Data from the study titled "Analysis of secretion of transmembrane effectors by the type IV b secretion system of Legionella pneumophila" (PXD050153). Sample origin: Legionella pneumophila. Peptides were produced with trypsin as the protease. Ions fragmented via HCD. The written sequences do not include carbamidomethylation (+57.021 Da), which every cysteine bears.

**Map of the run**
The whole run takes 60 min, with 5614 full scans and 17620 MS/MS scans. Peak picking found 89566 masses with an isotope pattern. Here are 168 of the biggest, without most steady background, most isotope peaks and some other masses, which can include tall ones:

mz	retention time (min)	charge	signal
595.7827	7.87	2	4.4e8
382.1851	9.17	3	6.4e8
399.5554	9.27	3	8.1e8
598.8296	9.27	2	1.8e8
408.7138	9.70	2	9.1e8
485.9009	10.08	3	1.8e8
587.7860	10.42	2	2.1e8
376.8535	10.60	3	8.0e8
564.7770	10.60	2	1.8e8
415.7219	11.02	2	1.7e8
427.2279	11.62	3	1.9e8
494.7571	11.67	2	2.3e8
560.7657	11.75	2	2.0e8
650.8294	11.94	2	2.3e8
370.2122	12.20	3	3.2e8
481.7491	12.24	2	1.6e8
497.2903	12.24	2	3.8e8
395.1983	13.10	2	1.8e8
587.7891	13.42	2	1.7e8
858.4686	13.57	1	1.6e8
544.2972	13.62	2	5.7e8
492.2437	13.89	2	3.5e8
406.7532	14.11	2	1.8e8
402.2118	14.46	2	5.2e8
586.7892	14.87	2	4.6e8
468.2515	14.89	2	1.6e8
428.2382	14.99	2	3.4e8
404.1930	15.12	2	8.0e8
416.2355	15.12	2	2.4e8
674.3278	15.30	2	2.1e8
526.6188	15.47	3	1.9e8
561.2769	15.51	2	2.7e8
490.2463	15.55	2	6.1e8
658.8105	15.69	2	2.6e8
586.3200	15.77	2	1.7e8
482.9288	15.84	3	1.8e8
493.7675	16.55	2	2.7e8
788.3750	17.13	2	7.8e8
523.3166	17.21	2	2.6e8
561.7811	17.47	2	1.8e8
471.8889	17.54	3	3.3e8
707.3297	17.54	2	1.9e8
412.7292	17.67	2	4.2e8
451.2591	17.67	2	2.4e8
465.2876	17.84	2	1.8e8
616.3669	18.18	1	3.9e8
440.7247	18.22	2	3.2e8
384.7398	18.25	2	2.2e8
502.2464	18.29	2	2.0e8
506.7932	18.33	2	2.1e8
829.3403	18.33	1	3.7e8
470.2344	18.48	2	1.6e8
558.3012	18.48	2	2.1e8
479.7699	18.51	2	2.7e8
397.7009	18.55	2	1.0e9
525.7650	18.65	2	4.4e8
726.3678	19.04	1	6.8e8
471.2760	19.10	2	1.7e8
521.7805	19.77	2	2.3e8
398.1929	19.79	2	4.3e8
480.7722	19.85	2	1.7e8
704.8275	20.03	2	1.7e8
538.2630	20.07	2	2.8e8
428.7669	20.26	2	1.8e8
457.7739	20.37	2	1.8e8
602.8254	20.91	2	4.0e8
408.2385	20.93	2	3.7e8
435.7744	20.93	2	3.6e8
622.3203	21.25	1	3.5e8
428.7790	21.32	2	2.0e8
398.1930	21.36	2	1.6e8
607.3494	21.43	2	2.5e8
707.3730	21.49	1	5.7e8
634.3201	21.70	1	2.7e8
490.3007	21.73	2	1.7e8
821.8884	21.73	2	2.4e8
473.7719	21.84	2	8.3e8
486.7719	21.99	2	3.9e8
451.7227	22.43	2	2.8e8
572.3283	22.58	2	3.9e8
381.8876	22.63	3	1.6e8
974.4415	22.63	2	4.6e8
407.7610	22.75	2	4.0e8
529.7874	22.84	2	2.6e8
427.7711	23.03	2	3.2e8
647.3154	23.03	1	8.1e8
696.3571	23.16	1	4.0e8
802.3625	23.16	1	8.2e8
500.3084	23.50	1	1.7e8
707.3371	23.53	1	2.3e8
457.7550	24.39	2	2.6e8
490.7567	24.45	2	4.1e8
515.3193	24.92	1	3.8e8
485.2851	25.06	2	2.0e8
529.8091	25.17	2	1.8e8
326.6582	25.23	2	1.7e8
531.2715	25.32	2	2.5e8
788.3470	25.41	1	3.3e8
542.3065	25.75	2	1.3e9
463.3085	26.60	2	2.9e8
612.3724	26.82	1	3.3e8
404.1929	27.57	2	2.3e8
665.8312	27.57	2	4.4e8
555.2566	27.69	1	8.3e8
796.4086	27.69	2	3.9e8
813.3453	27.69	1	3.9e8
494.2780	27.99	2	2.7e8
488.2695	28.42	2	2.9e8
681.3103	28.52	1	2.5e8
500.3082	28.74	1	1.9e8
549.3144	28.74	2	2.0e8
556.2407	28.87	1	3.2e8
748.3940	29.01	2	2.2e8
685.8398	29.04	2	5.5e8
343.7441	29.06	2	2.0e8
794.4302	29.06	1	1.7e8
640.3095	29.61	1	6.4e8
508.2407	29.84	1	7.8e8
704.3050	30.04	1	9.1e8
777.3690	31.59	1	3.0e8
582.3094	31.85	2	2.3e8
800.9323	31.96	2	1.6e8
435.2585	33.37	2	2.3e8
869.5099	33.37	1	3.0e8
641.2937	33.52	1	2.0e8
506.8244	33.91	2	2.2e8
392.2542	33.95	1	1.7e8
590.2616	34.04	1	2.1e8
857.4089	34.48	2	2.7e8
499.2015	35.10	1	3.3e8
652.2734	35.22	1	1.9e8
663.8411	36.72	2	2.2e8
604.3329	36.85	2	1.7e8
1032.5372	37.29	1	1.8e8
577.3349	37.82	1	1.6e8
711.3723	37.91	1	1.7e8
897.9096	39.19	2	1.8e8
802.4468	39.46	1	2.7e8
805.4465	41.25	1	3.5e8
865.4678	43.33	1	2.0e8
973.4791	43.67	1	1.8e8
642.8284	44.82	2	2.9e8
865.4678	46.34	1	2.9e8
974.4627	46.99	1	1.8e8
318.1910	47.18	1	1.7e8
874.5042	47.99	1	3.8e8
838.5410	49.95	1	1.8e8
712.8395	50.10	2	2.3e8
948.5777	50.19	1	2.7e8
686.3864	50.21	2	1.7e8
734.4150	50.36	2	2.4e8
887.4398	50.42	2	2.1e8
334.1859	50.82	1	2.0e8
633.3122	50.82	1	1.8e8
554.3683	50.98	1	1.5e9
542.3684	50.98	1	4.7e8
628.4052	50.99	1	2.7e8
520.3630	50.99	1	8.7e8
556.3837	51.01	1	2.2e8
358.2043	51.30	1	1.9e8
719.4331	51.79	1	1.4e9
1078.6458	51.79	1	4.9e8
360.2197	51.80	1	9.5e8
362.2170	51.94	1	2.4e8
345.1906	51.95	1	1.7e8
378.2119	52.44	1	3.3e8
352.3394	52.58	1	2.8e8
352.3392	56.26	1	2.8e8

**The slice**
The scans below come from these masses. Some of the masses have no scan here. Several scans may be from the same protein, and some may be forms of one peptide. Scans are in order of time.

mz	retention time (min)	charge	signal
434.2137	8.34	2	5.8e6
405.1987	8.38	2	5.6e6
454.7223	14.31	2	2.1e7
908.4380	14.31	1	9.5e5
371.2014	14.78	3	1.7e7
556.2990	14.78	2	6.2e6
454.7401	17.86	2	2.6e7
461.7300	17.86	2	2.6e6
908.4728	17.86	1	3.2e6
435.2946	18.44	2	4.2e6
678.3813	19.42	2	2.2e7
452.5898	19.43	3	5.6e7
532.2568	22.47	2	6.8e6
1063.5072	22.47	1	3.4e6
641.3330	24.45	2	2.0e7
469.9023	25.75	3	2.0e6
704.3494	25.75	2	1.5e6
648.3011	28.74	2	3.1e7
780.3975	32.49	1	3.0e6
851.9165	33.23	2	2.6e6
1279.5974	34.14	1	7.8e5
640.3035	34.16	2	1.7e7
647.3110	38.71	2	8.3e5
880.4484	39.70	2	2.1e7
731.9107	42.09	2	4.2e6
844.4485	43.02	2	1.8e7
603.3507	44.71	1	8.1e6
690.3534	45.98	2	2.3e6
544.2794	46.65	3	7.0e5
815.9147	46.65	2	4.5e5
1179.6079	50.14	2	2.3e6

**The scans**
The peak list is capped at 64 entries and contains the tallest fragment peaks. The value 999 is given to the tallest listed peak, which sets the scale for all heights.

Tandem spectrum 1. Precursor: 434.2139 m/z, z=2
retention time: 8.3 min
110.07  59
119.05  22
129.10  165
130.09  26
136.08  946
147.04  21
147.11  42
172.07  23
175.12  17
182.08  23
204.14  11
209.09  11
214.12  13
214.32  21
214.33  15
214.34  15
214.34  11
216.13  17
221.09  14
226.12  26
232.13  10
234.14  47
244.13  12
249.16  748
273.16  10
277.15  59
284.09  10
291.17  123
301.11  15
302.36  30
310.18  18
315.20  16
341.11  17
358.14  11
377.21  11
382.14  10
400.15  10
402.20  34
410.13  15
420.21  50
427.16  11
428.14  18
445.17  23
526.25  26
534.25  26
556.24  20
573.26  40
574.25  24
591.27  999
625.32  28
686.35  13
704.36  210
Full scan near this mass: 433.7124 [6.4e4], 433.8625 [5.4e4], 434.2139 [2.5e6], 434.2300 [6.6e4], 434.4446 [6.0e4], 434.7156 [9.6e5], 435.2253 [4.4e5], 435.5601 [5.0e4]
Fragment annotation: 129.10 is y1-H2O | 130.09 is y1-NH3 | 136.08 is imm(Y) | 147.11 is y1 | 172.07 is int(GN) | 216.13 is y2-H2O | 234.14 is y2 | 249.16 is a2 | 273.16 is y3-H2O | 277.15 is b2 | 291.17 is y3 | 301.11 is int(GNE) | 358.14 is int(GNEG) | 402.20 is y4-H2O | 420.21 is y4 | 534.25 is y5 | 573.26 is y6-H2O | 574.25 is y6-NH3 | 591.27 is y6 | 686.35 is y7-H2O | 704.36 is y7
Call: YIGNEGSK [99%]
From: NADH-quinone oxidoreductase subunit C (nuoC, Q5ZRU0)

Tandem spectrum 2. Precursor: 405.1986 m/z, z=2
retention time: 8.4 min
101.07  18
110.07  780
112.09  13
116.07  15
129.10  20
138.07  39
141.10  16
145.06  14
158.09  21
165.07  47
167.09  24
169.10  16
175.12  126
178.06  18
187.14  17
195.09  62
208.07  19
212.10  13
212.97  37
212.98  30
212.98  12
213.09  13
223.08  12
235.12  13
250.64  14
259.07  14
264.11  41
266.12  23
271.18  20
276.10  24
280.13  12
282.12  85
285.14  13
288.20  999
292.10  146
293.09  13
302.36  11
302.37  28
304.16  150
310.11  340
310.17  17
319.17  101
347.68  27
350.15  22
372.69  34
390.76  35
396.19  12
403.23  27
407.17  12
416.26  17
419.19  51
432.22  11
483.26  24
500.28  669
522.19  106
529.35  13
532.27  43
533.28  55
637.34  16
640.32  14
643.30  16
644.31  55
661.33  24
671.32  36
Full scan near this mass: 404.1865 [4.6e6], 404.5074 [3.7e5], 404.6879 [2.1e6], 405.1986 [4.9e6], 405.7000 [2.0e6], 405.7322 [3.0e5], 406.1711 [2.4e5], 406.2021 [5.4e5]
Fragment annotation: 110.07 is imm(H) | 112.09 is imm(R-NH3) | 145.06 is a2 | 158.09 is y1-NH3 | 167.09 is int(GH-CO) | 175.12 is y1 | 195.09 is int(GH) | 213.09 is int(PD) | 235.12 is int(HP) | 250.64 is y4++ | 271.18 is y2-NH3 | 282.12 is a3 | 288.20 is y2 | 292.10 is b3-H2O | 310.11 is b3 | 310.17 is y5-H2O++ | 319.17 is y5++ | 347.68 is y6++ | 350.15 is int(HPD) | 396.19 is precursor-H2O++ | 403.23 is y3 | 407.17 is b4 | 483.26 is y4-NH3 | 500.28 is y4 | 522.19 is b5 | 637.34 is y5
Call: DGHPDLR [99%]
From: NADH-quinone oxidoreductase subunit C (nuoC, Q5ZRU0)

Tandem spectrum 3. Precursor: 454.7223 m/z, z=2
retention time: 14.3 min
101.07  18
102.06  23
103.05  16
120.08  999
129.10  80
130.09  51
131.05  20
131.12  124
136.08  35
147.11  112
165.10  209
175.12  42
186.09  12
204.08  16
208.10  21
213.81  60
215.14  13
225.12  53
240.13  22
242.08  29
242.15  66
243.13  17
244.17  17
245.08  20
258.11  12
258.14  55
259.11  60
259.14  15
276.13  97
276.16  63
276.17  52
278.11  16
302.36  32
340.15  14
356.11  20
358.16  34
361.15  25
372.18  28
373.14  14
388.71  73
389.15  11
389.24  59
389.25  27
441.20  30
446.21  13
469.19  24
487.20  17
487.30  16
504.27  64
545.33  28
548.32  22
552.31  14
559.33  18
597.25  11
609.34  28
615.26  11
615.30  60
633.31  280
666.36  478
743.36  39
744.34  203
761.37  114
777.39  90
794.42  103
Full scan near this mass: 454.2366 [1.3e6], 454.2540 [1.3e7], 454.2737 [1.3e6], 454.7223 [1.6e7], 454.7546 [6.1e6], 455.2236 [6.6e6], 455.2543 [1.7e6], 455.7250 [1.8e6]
Fragment annotation: 101.07 is imm(Q) | 102.06 is imm(E) | 120.08 is imm(F) | 129.10 is y1-H2O | 130.09 is y1-NH3 | 147.11 is y1 | 215.14 is int(LE-CO) | 225.12 is int(LE-H2O) | 243.13 is int(LE) | 245.08 is int(ED) | 258.11 is int(QE) | 258.14 is y2-H2O | 259.11 is b2-NH3 | 276.13 is b2 | 276.16 is y2 | 340.15 is int(EDL-H2O) | 358.16 is int(EDL) | 372.18 is y6-H2O++ | 373.14 is int(QED) | 389.24 is y3 | 446.21 is precursor-NH3++ | 487.20 is int(EDLE) | 504.27 is y4 | 615.30 is y5-H2O | 633.31 is y5 | 743.36 is y6-H2O | 744.34 is y6-NH3 | 761.37 is y6
Call: FQEDLEK [99%]
From: Signal peptide peptidase SppA (Protease IV) (lpg0855, Q5ZX77)
Apparently also in the isolation window: IQGGYITR/2 at m/z 454.25, with 175.12 is y1 | 242.15 is b2 | 276.17 is y2 | 389.25 is y3 | 552.31 is y4 | 609.34 is y5 | 666.36 is y6 | 794.42 is y7

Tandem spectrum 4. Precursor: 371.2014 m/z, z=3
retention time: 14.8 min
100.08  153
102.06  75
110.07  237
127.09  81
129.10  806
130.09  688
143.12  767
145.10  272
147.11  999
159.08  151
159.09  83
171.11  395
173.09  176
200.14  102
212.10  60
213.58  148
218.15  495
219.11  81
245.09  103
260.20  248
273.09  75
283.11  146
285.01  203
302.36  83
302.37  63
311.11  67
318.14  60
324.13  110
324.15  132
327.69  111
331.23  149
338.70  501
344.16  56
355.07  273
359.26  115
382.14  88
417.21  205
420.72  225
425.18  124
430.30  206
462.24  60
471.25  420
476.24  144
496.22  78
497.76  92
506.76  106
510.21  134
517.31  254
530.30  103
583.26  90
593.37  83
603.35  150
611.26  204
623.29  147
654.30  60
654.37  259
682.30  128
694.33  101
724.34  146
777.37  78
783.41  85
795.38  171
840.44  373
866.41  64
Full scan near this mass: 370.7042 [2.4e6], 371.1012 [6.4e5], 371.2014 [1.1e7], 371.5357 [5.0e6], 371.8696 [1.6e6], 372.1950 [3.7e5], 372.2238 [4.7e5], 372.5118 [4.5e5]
Fragment annotation: 102.06 is imm(E) | 110.07 is imm(H) | 129.10 is y1-H2O | 130.09 is y1-NH3 | 143.12 is a2 | 145.10 is int(AT-CO) | 147.11 is y1 | 159.08 is int(TG) | 159.09 is imm(W) | 171.11 is b2 | 173.09 is int(AT) | 200.14 is y2-H2O | 218.15 is y2 | 324.13 is int(GEH) | 324.15 is int(HW) | 327.69 is y5++ | 331.23 is y3 | 420.72 is y7++ | 425.18 is int(TGEH) | 462.24 is y8-H2O++ | 471.25 is y8++ | 497.76 is y9-H2O++ | 506.76 is y9++ | 510.21 is int(GEHW) | 517.31 is y4 | 654.37 is y5 | 783.41 is y6 | 840.44 is y7
Call: VATGEHWIAK [99%]
From: Signal peptide peptidase SppA (Protease IV) (lpg0855, Q5ZX77)

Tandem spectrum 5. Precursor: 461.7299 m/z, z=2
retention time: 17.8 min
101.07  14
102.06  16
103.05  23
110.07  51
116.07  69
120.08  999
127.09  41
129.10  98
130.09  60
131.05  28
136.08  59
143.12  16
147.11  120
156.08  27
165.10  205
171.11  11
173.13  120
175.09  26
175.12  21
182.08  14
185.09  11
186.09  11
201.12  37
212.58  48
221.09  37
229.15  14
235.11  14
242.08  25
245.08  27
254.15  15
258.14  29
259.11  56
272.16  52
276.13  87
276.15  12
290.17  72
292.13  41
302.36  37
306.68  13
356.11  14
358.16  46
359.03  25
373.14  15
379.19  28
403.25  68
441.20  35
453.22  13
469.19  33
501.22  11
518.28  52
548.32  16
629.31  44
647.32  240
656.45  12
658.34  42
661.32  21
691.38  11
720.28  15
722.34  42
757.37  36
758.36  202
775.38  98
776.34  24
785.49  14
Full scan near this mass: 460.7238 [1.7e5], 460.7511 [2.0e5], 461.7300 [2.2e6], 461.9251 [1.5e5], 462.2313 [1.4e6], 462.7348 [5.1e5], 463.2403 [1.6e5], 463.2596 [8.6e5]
Against scan 3, the neutral mass is about 14.02 Da heavier. Recurring here: that scan's b2 and y1. Moved by the same mass: scan 3's y2 to 290.17, y3 to 403.25, y4 to 518.28, y5 to 647.32, y6 to 775.38.
Fragment annotation: 101.07 is imm(Q) | 102.06 is imm(E) | 120.08 is imm(F) | 129.10 is y1-H2O | 130.09 is y1-NH3 | 147.11 is y1 | 245.08 is int(ED) | 259.11 is b2-NH3 | 272.16 is y2-H2O | 276.13 is b2 | 290.17 is y2 | 358.16 is int(EDL) | 373.14 is int(QED) | 379.19 is y6-H2O++ | 403.25 is y3 | 453.22 is precursor-NH3++ | 501.22 is int(EDLE[Methyl]) | 518.28 is y4 | 629.31 is y5-H2O | 647.32 is y5 | 757.37 is y6-H2O | 758.36 is y6-NH3 | 775.38 is y6 | 776.34 is b6
Call: FQEDLE[Methyl]K [90%]
From: Signal peptide peptidase SppA (Protease IV) (lpg0855, Q5ZX77)

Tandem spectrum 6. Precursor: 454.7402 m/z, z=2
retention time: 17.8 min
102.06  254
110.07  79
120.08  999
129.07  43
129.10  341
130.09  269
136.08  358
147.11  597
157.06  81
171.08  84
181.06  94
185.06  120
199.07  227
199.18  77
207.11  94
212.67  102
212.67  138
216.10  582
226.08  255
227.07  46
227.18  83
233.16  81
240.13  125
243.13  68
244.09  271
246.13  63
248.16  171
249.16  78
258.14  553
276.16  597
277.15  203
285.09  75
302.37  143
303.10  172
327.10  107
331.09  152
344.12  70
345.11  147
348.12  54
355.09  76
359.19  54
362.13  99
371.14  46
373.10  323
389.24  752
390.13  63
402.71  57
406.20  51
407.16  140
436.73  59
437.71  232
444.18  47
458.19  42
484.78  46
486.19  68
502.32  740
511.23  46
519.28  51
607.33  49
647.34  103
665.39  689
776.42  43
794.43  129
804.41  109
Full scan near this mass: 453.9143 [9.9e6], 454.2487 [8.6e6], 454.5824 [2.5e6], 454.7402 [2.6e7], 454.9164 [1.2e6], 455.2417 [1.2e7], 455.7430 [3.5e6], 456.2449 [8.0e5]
Fragment annotation: 102.06 is imm(E) | 129.10 is y1-H2O | 130.09 is y1-NH3 | 136.08 is imm(Y) | 147.11 is y1 | 199.18 is int(LI-CO) | 216.10 is a2 | 226.08 is b2-H2O | 227.07 is b2-NH3 | 227.18 is int(LI) | 243.13 is int(IE) | 244.09 is b2 | 249.16 is int(YL-CO) | 258.14 is y2-H2O | 276.16 is y2 | 277.15 is int(YL) | 389.24 is y3 | 390.13 is b3-NH3 | 406.20 is int(EYL) | 407.16 is b3 | 502.32 is y4 | 519.28 is int(EYLI) | 665.39 is y5 | 776.42 is y6-H2O | 794.43 is y6
Call: NEYLIEK [99%]
From: NADH-quinone oxidoreductase subunit C (nuoC, Q5ZRU0)

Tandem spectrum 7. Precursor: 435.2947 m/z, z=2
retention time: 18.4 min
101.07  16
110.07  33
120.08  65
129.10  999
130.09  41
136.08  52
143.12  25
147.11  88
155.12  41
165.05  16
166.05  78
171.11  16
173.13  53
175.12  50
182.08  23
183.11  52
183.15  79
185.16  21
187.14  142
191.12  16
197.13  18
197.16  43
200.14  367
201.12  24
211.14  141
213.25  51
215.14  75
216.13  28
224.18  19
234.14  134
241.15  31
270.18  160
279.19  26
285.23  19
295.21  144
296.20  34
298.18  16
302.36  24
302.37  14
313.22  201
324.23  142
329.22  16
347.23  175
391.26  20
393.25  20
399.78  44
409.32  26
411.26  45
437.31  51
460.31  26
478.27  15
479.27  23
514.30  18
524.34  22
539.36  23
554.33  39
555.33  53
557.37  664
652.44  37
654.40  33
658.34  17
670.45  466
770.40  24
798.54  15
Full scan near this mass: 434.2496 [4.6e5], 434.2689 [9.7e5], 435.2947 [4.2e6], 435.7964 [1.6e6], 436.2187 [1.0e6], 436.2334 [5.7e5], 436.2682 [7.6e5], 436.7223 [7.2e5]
Fragment annotation: 129.10 is y1-H2O | 130.09 is y1-NH3 | 147.11 is y1 | 173.13 is int(IS-CO) | 183.11 is b2-NH3 | 183.15 is int(LP-CO) | 197.13 is b4-NH3++ | 200.14 is b2 | 201.12 is int(IS) | 211.14 is int(LP) | 216.13 is y2-H2O | 234.14 is y2 | 270.18 is y5-H2O++ | 279.19 is y5++ | 285.23 is a3 | 295.21 is b3-H2O | 296.20 is b3-NH3 | 313.22 is b3 | 324.23 is int(LPI) | 329.22 is y3-H2O | 347.23 is y3 | 391.26 is y7-NH3++ | 393.25 is b4-NH3 | 399.78 is y7++ | 411.26 is int(PIIS) | 437.31 is int(LPII) | 460.31 is y4 | 539.36 is y5-H2O | 557.37 is y5 | 652.44 is y6-H2O | 670.45 is y6 | 798.54 is y7
Call: AKLPIISK [99%]
From: Signal peptide peptidase SppA (Protease IV) (lpg0855, Q5ZX77)

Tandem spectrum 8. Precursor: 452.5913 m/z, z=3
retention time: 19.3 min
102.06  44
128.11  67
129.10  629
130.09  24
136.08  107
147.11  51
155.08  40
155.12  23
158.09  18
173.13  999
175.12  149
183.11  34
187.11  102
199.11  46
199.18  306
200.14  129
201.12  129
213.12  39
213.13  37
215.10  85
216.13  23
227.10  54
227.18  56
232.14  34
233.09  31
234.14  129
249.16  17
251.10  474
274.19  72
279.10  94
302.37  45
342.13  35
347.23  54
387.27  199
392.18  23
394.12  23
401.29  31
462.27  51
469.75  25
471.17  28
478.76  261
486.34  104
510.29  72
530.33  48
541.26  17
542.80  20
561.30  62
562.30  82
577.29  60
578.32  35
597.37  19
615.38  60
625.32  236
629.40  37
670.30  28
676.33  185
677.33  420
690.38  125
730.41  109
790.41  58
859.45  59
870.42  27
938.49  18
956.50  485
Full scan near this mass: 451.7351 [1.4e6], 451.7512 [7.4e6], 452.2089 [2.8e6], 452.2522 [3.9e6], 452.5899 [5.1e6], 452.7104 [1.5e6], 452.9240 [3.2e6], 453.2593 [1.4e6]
Fragment annotation: 102.06 is imm(E) | 158.09 is y1-NH3 | 173.13 is a2 | 175.12 is y1 | 183.11 is b2-H2O | 201.12 is b2 | 249.16 is b5++ | 274.19 is y2 | 342.13 is int(PED) | 387.27 is y3 | 469.75 is y8-H2O++ | 471.17 is int(PEDE) | 478.76 is y8++ | 486.34 is y4 | 542.80 is y9++ | 578.32 is y10++ | 597.37 is y5-H2O | 615.38 is y5 | 730.41 is y6 | 859.45 is y7 | 870.42 is b8 | 938.49 is y8-H2O | 956.50 is y8
Call: SIAKPEDEVLVR [99%]
From: Signal peptide peptidase SppA (Protease IV) (lpg0855, Q5ZX77)

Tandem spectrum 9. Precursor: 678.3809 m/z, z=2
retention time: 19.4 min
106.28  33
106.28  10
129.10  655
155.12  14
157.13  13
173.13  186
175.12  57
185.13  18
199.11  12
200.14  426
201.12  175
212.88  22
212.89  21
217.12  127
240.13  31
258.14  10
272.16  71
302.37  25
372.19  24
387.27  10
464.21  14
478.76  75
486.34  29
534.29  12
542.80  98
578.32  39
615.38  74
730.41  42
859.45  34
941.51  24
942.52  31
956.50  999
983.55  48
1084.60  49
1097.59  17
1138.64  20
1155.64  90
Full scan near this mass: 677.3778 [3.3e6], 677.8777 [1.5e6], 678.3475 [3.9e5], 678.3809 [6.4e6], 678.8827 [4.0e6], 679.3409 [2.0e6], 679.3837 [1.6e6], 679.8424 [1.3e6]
Same neutral mass as scan 8, in a different charge state and at about the same time. Shared peaks include scan 8's y4, y5, y6, y7, y8, y8++, y9++ and y10++.
Fragment annotation: 157.13 is int(IA-CO) | 173.13 is a2 | 175.12 is y1 | 185.13 is int(IA) | 200.14 is int(AK) | 201.12 is b2 | 272.16 is b3 | 387.27 is y3 | 478.76 is y8++ | 486.34 is y4 | 534.29 is y9-NH3++ | 542.80 is y9++ | 578.32 is y10++ | 615.38 is y5 | 730.41 is y6 | 859.45 is y7 | 956.50 is y8 | 1084.60 is y9 | 1155.64 is y10
Call: SIAKPEDEVLVR [99%]
From: Signal peptide peptidase SppA (Protease IV) (lpg0855, Q5ZX77)

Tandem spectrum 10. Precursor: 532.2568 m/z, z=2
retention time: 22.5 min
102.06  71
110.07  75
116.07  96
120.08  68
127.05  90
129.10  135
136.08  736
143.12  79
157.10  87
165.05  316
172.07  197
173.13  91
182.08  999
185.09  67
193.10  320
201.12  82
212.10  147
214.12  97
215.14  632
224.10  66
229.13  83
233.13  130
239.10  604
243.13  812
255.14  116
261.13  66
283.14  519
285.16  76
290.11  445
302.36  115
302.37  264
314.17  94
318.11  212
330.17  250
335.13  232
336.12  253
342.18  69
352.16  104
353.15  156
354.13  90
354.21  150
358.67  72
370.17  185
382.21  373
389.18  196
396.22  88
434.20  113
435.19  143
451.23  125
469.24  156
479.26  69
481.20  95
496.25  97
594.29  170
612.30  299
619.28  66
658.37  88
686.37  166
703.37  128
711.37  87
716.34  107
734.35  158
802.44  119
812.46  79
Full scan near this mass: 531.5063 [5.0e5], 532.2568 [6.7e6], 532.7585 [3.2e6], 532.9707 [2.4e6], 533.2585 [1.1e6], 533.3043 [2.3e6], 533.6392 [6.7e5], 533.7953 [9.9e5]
Fragment annotation: 102.06 is imm(E) | 136.08 is imm(Y) | 157.10 is int(SP-CO) | 172.07 is int(NG) | 182.08 is y1 | 185.09 is int(SP) | 212.10 is int(PGG) | 214.12 is int(VN) | 215.14 is a2 | 239.10 is y2 | 243.13 is b2 | 283.14 is int(PGGA) | 285.16 is int(AVN) | 330.17 is b3 | 335.13 is y3-H2O | 336.12 is y3-NH3 | 342.18 is int(GAVN) | 353.15 is y3 | 382.21 is int(PGGAV) | 434.20 is y4-H2O | 435.19 is y4-NH3 | 496.25 is int(PGGAVN) | 594.29 is b7-H2O | 612.30 is b7 | 711.37 is b8 | 734.35 is y8
Call: LESPGGAVNGY [99%]
From: Signal peptide peptidase SppA (Protease IV) (lpg0855, Q5ZX77)

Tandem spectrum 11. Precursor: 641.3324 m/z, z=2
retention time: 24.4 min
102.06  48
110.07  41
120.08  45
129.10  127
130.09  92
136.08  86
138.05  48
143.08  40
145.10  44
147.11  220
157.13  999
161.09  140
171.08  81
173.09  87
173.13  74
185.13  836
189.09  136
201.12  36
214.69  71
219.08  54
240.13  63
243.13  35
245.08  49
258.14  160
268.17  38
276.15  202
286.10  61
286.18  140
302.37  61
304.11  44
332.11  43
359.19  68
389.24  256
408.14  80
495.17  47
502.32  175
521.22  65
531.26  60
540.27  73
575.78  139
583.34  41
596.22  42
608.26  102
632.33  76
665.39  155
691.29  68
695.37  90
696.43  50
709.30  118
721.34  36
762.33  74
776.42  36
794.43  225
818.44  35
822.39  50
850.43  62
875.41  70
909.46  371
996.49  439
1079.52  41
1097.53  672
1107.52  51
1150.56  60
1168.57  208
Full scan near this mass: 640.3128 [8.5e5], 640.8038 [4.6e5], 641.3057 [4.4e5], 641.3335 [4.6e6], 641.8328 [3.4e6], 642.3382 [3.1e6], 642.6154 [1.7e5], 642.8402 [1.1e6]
Fragment annotation: 102.06 is imm(E) | 129.10 is y1-H2O | 130.09 is y1-NH3 | 136.08 is imm(Y) | 145.10 is int(AT-CO) | 147.11 is y1 | 157.13 is a2 | 161.09 is int(TS-CO) | 171.08 is int(TS-H2O) | 173.09 is int(AT) | 185.13 is b2 | 189.09 is int(TS) | 243.13 is int(IE) | 245.08 is int(DE) | 258.14 is y2-H2O | 268.17 is b3-H2O | 276.15 is y2 | 286.10 is int(TSD-H2O) | 286.18 is b3 | 304.11 is int(TSD) | 332.11 is int(SDE) | 389.24 is y3 | 408.14 is int(DEY) | 495.17 is int(SDEY) | 502.32 is y4 | 521.22 is int(DEYL) | 540.27 is y9-H2O++ | 575.78 is y10-H2O++ | 632.33 is precursor-H2O++ | 665.39 is y5 | 762.33 is b7-H2O | 776.42 is y6-H2O | 794.43 is y6 | 875.41 is b8-H2O | 909.46 is y7 | 996.49 is y8 | 1079.52 is y9-H2O | 1097.53 is y9 | 1150.56 is y10-H2O | 1168.57 is y10
Call: LATSDEYLIEK [99%]
From: Signal peptide peptidase SppA (Protease IV) (lpg0855, Q5ZX77)

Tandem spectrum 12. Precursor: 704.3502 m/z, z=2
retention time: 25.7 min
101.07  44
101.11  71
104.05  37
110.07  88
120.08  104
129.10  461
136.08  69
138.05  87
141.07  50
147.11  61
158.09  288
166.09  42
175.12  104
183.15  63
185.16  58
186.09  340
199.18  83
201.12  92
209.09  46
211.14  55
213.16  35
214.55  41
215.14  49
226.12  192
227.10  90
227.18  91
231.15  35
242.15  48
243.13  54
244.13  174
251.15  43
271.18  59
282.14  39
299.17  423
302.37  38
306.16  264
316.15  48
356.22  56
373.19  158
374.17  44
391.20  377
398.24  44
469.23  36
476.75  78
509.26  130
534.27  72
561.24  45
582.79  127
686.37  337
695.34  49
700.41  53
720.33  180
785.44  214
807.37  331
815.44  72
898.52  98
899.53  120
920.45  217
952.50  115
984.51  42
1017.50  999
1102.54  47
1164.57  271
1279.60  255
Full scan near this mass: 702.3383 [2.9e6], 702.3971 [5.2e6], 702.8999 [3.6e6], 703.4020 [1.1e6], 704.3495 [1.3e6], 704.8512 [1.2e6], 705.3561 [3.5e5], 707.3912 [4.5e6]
Fragment annotation: 101.11 is a1 | 104.05 is imm(M) | 120.08 is imm(F) | 158.09 is y1-NH3 | 175.12 is y1 | 183.15 is int(PL-CO) | 201.12 is int(LS) | 211.14 is int(PL) | 226.12 is b2-H2O | 227.10 is b2-NH3 | 244.13 is b2 | 306.16 is y2 | 373.19 is b3-H2O | 374.17 is b3-NH3 | 391.20 is b3 | 509.26 is y9++ | 534.27 is y4 | 582.79 is y10++ | 695.34 is precursor-H2O++ | 720.33 is y6 | 807.37 is y7 | 920.45 is y8 | 1017.50 is y9 | 1102.54 is b10 | 1164.57 is y10 | 1279.60 is y11
Call: KDFPLSGEVEMR [99%]
From: NADH-quinone oxidoreductase subunit C (nuoC, Q5ZRU0)

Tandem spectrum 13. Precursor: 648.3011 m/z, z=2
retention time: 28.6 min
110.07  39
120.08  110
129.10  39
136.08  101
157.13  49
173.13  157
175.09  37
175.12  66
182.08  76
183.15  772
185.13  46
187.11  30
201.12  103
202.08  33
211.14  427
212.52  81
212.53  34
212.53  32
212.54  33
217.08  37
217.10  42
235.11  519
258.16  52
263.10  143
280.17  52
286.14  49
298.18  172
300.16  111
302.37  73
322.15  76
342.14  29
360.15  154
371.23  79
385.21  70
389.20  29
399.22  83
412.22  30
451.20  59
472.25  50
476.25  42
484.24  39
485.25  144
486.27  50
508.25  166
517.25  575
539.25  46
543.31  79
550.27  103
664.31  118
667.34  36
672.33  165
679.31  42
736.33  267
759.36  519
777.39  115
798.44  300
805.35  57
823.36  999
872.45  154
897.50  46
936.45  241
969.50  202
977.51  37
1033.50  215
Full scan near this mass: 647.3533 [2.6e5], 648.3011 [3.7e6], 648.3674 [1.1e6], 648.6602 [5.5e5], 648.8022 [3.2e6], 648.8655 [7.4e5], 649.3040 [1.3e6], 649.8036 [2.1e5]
Fragment annotation: 120.08 is imm(F) | 173.13 is int(LS-CO) | 175.12 is y1 | 183.15 is int(PL-CO) | 201.12 is int(LS) | 211.14 is int(PL) | 235.11 is a2 | 258.16 is y2-CH4SO | 263.10 is b2 | 280.17 is int(PLS-H2O) | 286.14 is int(GEV) | 298.18 is int(PLS) | 322.15 is y2 | 342.14 is b3-H2O | 360.15 is b3 | 451.20 is y3 | 484.24 is int(PLSGE) | 485.25 is y9-CH4SO++ | 486.27 is y4-CH4SO | 508.25 is y9-H2O++ | 517.25 is y9++ | 550.27 is y4 | 672.33 is y6-CH4SO | 679.31 is y5 | 736.33 is y6 | 759.36 is y7-CH4SO | 805.35 is y7-H2O | 823.36 is y7 | 872.45 is y8-CH4SO | 936.45 is y8 | 969.50 is y9-CH4SO | 1033.50 is y9
Call: DFPLSGEVEM[Oxidation]R [99%]
From: NADH-quinone oxidoreductase subunit C (nuoC, Q5ZRU0)

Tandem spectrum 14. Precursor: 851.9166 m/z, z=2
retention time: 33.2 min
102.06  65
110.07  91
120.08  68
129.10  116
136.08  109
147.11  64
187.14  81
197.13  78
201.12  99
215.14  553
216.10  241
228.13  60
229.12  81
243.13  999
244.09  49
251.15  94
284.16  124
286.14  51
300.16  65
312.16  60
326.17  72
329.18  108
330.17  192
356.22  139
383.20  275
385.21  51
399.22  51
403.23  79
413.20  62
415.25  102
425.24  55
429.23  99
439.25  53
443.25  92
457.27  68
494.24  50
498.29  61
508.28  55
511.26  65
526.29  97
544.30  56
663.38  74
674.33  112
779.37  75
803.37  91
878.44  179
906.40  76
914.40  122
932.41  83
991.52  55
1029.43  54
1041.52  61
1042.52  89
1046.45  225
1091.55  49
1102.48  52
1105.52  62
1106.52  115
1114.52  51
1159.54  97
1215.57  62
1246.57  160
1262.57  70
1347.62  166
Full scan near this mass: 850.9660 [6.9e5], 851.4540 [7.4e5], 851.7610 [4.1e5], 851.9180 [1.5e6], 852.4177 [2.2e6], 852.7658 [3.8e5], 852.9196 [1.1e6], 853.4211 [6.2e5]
Fragment annotation: 102.06 is imm(E) | 110.07 is imm(H) | 136.08 is imm(Y) | 201.12 is int(SL) | 215.14 is a2 | 216.10 is int(NE-CO) | 228.13 is y2-H2O | 229.12 is y2-NH3 | 243.13 is b2 | 244.09 is int(NE) | 251.15 is int(HL) | 356.22 is b3 | 383.20 is y3 | 415.25 is int(ITSL) | 439.25 is b4-H2O | 457.27 is b4 | 494.24 is y4-NH3 | 511.26 is y4 | 526.29 is b5-H2O | 544.30 is b5 | 674.33 is y5 | 803.37 is y6 | 914.40 is y7-H2O | 932.41 is y7 | 1029.43 is y8-NH3 | 1046.45 is y8 | 1159.54 is y9 | 1246.57 is y10 | 1347.62 is y11
Call: LEITSLNEEYQHLN [99%]
From: Signal peptide peptidase SppA (Protease IV) (lpg0855, Q5ZX77)

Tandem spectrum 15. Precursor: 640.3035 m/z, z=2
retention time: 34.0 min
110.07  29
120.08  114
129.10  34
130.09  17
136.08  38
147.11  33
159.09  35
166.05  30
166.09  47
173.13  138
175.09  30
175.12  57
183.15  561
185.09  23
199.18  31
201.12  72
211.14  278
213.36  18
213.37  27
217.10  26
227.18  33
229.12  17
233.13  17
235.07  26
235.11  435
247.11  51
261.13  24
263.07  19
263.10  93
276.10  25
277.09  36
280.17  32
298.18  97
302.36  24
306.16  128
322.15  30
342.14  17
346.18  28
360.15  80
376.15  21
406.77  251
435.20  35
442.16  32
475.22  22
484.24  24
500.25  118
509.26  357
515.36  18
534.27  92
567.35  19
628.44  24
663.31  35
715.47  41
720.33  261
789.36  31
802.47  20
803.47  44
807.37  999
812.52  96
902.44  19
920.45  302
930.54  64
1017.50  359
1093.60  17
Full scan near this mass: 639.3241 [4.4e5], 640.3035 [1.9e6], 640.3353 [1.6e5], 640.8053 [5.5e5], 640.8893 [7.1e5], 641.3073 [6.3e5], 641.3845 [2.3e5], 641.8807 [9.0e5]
Compared with scan 13, this peptide measures about 16.00 Da lighter. Recurring here: that scan's b2, b3 and y1. Moved by the same mass: that scan's y2 to 306.16, y3 to 435.20, y4 to 534.27, y5 to 663.31, y6 to 720.33.
Fragment annotation: 120.08 is imm(F) | 173.13 is int(LS-CO) | 175.12 is y1 | 183.15 is int(PL-CO) | 201.12 is int(LS) | 211.14 is int(PL) | 229.12 is int(EV) | 235.11 is a2 | 263.10 is b2 | 280.17 is int(PLS-H2O) | 298.18 is int(PLS) | 306.16 is y2 | 342.14 is b3-H2O | 360.15 is b3 | 435.20 is y3 | 484.24 is int(PLSGE) | 500.25 is y9-H2O++ | 509.26 is y9++ | 534.27 is y4 | 663.31 is y5 | 720.33 is y6 | 789.36 is y7-H2O | 807.37 is y7 | 902.44 is y8-H2O | 920.45 is y8 | 1017.50 is y9
Call: DFPLSGEVEMR [99%]
From: NADH-quinone oxidoreductase subunit C (nuoC, Q5ZRU0)

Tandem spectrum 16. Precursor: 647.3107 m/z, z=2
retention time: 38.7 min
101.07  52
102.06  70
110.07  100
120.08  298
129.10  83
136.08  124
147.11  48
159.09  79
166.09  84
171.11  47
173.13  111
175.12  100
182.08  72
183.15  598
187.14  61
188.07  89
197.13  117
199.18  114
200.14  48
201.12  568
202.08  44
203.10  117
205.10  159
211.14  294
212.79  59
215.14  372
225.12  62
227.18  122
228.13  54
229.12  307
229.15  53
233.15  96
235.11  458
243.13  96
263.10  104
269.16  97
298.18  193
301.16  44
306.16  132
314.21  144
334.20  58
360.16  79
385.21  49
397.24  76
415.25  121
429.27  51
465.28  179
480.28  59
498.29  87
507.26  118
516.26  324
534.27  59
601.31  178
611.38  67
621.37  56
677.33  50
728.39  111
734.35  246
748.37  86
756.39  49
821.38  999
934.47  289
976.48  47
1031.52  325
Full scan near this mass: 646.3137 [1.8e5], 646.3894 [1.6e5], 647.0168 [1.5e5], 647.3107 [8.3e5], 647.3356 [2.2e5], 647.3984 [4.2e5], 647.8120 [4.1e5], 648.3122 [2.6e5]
Relative to scan 15, the neutral mass is about 14.01 Da heavier. Shared peaks include scan 15's b2, b3, y1, y2 and y4. Shifted by that mass: scan 15's y5 to 677.33, y6 to 734.35, y7 to 821.38, y8 to 934.47, y9 to 1031.52.
Fragment annotation: 102.06 is imm(E) | 120.08 is imm(F) | 175.12 is y1 | 235.11 is a2 | 263.10 is b2 | 298.18 is int(PLS) | 306.16 is y2 | 360.16 is b3 | 507.26 is y9-H2O++ | 516.26 is y9++ | 534.27 is y4 | 677.33 is y5 | 734.35 is y6 | 821.38 is y7 | 934.47 is y8 | 1031.52 is y9
Call: DFPLSGE[Methyl]VEMR [85%]
From: NADH-quinone oxidoreductase subunit C (nuoC, Q5ZRU0)

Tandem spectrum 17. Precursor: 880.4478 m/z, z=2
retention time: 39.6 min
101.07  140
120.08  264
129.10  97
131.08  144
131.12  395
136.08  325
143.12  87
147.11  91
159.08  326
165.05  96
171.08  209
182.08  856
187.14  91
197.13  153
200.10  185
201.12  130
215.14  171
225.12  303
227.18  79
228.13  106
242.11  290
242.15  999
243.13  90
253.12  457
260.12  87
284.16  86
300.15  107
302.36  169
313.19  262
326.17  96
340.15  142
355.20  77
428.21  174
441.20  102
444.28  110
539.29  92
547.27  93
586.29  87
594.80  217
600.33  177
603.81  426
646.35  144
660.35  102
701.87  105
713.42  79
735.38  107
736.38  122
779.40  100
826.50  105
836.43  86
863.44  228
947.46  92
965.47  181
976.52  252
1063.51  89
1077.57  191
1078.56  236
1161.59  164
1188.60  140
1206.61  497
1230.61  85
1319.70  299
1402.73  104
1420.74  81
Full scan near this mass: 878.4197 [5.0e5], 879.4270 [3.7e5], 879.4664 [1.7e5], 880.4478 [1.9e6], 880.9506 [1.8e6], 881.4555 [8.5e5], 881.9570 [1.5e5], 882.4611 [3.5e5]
Fragment annotation: 101.07 is imm(Q) | 131.08 is int(SA-CO) | 136.08 is imm(Y) | 159.08 is int(SA) | 182.08 is y1 | 187.14 is int(IT-CO) | 197.13 is int(IT-H2O) | 200.10 is int(QA) | 215.14 is int(IT) | 225.12 is b2-NH3 | 242.11 is int(TSA-H2O) | 242.15 is b2 | 243.13 is int(EL) | 253.12 is y2 | 260.12 is int(TSA) | 300.15 is int(ADL) | 313.19 is b3 | 340.15 is y3 | 428.21 is b4 | 441.20 is y4 | 539.29 is b10++ | 594.80 is b11-H2O++ | 603.81 is b11++ | 660.35 is b12++ | 701.87 is b13-H2O++ | 863.44 is b8 | 976.52 is b9 | 1077.57 is b10 | 1188.60 is b11-H2O | 1206.61 is b11 | 1319.70 is b12 | 1402.73 is b13-H2O | 1420.74 is b13
Call: LQADLANHITELTSAY [99%]
From: NADH-quinone oxidoreductase subunit C (nuoC, Q5ZRU0)

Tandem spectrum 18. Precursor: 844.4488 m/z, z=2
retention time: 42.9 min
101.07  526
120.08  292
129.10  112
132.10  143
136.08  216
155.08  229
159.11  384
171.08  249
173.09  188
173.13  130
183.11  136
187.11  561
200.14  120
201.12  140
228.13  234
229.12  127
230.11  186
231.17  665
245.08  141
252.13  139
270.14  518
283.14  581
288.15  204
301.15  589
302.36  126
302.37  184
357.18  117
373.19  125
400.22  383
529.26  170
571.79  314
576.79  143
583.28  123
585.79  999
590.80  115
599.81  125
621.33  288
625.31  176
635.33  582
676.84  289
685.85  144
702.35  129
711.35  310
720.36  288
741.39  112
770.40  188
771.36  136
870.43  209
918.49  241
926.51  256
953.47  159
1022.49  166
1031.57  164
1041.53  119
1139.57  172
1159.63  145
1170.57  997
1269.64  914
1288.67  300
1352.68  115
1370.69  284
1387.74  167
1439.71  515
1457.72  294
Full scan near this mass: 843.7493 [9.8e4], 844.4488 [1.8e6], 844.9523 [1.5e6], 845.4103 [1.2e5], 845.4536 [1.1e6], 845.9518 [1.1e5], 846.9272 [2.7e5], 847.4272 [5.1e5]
Fragment annotation: 101.07 is imm(Q) | 132.10 is y1 | 155.08 is b2-H2O | 159.11 is int(SV-CO) | 173.09 is b2 | 173.13 is int(VT-CO) | 183.11 is int(VT-H2O) | 187.11 is int(SV) | 200.14 is int(QV-CO) | 201.12 is int(VT) | 228.13 is int(QV) | 229.12 is int(VE) | 230.11 is int(TQ) | 231.17 is y2 | 245.08 is int(DE) | 270.14 is int(VTS-H2O) | 283.14 is b3-H2O | 288.15 is int(VTS) | 301.15 is b3 | 357.18 is int(QVE) | 400.22 is b4 | 529.26 is b5 | 576.79 is b10-H2O++ | 585.79 is b10++ | 635.33 is b11++ | 676.84 is b12-H2O++ | 685.85 is b12++ | 720.36 is b13-H2O++ | 770.40 is b7 | 918.49 is y8 | 926.51 is b8 | 1031.57 is y9 | 1041.53 is b9 | 1159.63 is y10 | 1170.57 is b10 | 1269.64 is b11 | 1288.67 is y11 | 1352.68 is b12-H2O | 1370.69 is b12 | 1387.74 is y12 | 1439.71 is b13-H2O | 1457.72 is b13
Call: ATQVEQLRDEVTSVL [99%]
From: Signal peptide peptidase SppA (Protease IV) (lpg0855, Q5ZX77)

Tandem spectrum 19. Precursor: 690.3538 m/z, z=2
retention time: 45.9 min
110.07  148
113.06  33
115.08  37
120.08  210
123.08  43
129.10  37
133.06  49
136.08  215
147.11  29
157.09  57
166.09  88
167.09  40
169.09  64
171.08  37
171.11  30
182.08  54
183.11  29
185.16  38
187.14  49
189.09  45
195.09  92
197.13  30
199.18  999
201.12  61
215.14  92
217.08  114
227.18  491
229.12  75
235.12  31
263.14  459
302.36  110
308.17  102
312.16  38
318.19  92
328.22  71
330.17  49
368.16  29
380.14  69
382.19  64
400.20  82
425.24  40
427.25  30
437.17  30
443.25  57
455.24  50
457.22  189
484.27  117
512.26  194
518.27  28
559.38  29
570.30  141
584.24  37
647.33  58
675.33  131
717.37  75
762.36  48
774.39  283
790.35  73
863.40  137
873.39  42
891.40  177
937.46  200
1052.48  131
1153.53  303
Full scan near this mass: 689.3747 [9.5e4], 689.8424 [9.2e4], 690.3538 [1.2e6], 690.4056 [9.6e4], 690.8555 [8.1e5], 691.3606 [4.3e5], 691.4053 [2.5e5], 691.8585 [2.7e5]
Fragment annotation: 110.07 is imm(H) | 120.08 is imm(F) | 136.08 is imm(Y) | 166.09 is y1 | 167.09 is int(GH-CO) | 171.11 is int(IG) | 187.14 is int(LT-CO) | 189.09 is int(TD-CO) | 195.09 is int(GH) | 197.13 is int(LT-H2O) | 199.18 is a2 | 215.14 is int(LT) | 217.08 is int(TD) | 227.18 is b2 | 235.12 is int(HP) | 263.14 is y2 | 308.17 is int(IGH) | 312.16 is int(LTD-H2O) | 328.22 is b3 | 330.17 is int(LTD) | 368.16 is int(YGF) | 380.14 is int(TDY) | 382.19 is y3-H2O | 400.20 is y3 | 425.24 is b4-H2O | 437.17 is int(TDYG) | 443.25 is b4 | 455.24 is int(FIGH) | 457.22 is y4 | 570.30 is y5 | 717.37 is y6 | 774.39 is y7 | 937.46 is y8 | 1052.48 is y9 | 1153.53 is y10
Call: LLTDYGFIGHPF [99%]
From: NADH-quinone oxidoreductase subunit C (nuoC, Q5ZRU0)

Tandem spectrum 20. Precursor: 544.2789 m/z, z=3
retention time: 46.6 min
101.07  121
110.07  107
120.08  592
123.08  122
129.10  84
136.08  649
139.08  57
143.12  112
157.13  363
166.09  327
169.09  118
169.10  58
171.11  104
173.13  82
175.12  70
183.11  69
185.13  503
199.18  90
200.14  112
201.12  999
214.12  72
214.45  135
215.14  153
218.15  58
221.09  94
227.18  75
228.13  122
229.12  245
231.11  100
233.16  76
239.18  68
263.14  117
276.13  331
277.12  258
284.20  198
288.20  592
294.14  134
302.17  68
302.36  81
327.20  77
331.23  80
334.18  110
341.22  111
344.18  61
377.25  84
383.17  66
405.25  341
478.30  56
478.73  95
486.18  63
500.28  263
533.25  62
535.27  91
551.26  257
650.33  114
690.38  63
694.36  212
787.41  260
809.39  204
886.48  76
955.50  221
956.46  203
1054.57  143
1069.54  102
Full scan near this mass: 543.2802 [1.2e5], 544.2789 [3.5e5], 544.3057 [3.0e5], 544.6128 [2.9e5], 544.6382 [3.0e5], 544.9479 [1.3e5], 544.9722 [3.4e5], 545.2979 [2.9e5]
Against scan 2, the neutral mass is about 821.43 Da heavier. Recurring here: that scan's y1, y2 and y4.
Fragment annotation: 110.07 is imm(H) | 120.08 is imm(F) | 136.08 is imm(Y) | 175.12 is y1 | 201.12 is a2 | 229.12 is b2 | 284.20 is int(GIL) | 288.20 is y2 | 334.18 is int(LYG) | 478.73 is y8++ | 500.28 is y4 | 535.27 is y9++ | 694.36 is y6 | 809.39 is y7 | 956.46 is y8 | 1069.54 is y9
Call: DLYGILFDGHPDLR [99%]
From: NADH-quinone oxidoreductase subunit C (nuoC, Q5ZRU0)

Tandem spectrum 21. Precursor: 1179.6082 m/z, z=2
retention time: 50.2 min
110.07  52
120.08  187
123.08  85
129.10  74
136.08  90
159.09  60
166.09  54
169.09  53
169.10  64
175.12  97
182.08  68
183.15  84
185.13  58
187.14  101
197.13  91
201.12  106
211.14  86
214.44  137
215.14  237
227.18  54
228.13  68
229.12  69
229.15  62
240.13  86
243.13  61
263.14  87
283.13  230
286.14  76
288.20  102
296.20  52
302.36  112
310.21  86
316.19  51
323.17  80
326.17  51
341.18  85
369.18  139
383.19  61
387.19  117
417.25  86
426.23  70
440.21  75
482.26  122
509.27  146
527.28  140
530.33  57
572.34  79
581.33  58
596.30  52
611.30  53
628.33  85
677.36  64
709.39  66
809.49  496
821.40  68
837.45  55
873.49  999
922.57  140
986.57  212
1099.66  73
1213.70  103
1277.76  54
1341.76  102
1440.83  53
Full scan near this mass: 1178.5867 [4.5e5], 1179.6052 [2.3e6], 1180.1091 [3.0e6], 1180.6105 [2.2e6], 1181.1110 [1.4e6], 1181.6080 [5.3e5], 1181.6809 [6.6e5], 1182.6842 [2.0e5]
Fragment annotation: 175.12 is y1 | 286.14 is b3 | 288.20 is y2 | 310.21 is int(LPV) | 369.18 is b4-H2O | 387.19 is b4 | 417.25 is y3 | 482.26 is b5-H2O | 530.33 is y4 | 611.30 is b6-H2O | 677.36 is y5 | 809.49 is y7-CH4SO | 873.49 is y7 | 922.57 is y8-CH4SO | 986.57 is y8 | 1099.66 is y9 | 1213.70 is y10 | 1277.76 is y11-CH4SO | 1341.76 is y11 | 1440.83 is y12
Call: GEVTIECEVQNLLPVM[Oxidation]IELR [99%]
From: NADH-quinone oxidoreductase subunit C (nuoC, Q5ZRU0)

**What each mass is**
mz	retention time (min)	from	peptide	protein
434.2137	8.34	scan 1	YIGNEGSK	nuoC
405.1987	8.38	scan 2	DGHPDLR	nuoC
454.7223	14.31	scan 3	FQEDLEK	Signal peptide peptidase SppA (Protease IV) (Q5ZX77)
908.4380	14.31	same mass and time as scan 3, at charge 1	FQEDLEK	Signal peptide peptidase SppA (Protease IV) (Q5ZX77)
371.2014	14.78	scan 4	VATGEHWIAK	Signal peptide peptidase SppA (Protease IV) (Q5ZX77)
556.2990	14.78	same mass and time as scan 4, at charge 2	VATGEHWIAK	Signal peptide peptidase SppA (Protease IV) (Q5ZX77)
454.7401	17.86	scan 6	NEYLIEK	nuoC
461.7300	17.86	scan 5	FQEDLE[Methyl]K	Signal peptide peptidase SppA (Protease IV) (Q5ZX77)
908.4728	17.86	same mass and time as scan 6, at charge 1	NEYLIEK	nuoC
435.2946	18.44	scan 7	AKLPIISK	Signal peptide peptidase SppA (Protease IV) (Q5ZX77)
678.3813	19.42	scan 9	SIAKPEDEVLVR	Signal peptide peptidase SppA (Protease IV) (Q5ZX77)
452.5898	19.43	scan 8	SIAKPEDEVLVR	Signal peptide peptidase SppA (Protease IV) (Q5ZX77)
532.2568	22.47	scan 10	LESPGGAVNGY	Signal peptide peptidase SppA (Protease IV) (Q5ZX77)
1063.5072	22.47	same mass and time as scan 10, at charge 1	LESPGGAVNGY	Signal peptide peptidase SppA (Protease IV) (Q5ZX77)
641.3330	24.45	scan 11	LATSDEYLIEK	Signal peptide peptidase SppA (Protease IV) (Q5ZX77)
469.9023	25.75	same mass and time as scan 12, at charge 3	KDFPLSGEVEMR	nuoC
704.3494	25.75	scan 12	KDFPLSGEVEMR	nuoC
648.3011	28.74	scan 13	DFPLSGEVEM[Oxidation]R	nuoC
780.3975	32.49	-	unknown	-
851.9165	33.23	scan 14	LEITSLNEEYQHLN	Signal peptide peptidase SppA (Protease IV) (Q5ZX77)
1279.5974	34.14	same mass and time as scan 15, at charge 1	DFPLSGEVEMR	nuoC
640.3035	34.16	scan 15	DFPLSGEVEMR	nuoC
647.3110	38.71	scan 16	DFPLSGE[Methyl]VEMR	nuoC
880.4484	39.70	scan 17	LQADLANHITELTSAY	nuoC
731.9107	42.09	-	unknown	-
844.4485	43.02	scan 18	ATQVEQLRDEVTSVL	Signal peptide peptidase SppA (Protease IV) (Q5ZX77)
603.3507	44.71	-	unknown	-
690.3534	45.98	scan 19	LLTDYGFIGHPF	nuoC
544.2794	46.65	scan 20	DLYGILFDGHPDLR	nuoC
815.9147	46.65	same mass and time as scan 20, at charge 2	DLYGILFDGHPDLR	nuoC
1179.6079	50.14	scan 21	GEVTIECEVQNLLPVM[Oxidation]IELR	nuoC

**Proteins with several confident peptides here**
- Scans 1, 2, 6, 12, 13, 15, 16, 17, 19, 20 and 21: 9 peptides of NADH-quinone oxidoreductase subunit C (nuoC, Q5ZRU0). These scans cover residues 4-46, 148-161, 163-174, 176-187 and 218-225 of its 227 residues.
- Scans 3, 4, 5, 7, 8, 9, 10, 11, 14 and 18: 8 peptides of Signal peptide peptidase SppA (Protease IV) (lpg0855, Q5ZX77). These scans cover residues 54-67, 103-140, 236-242, 263-272, 283-293 and 306-313 of its 326 residues.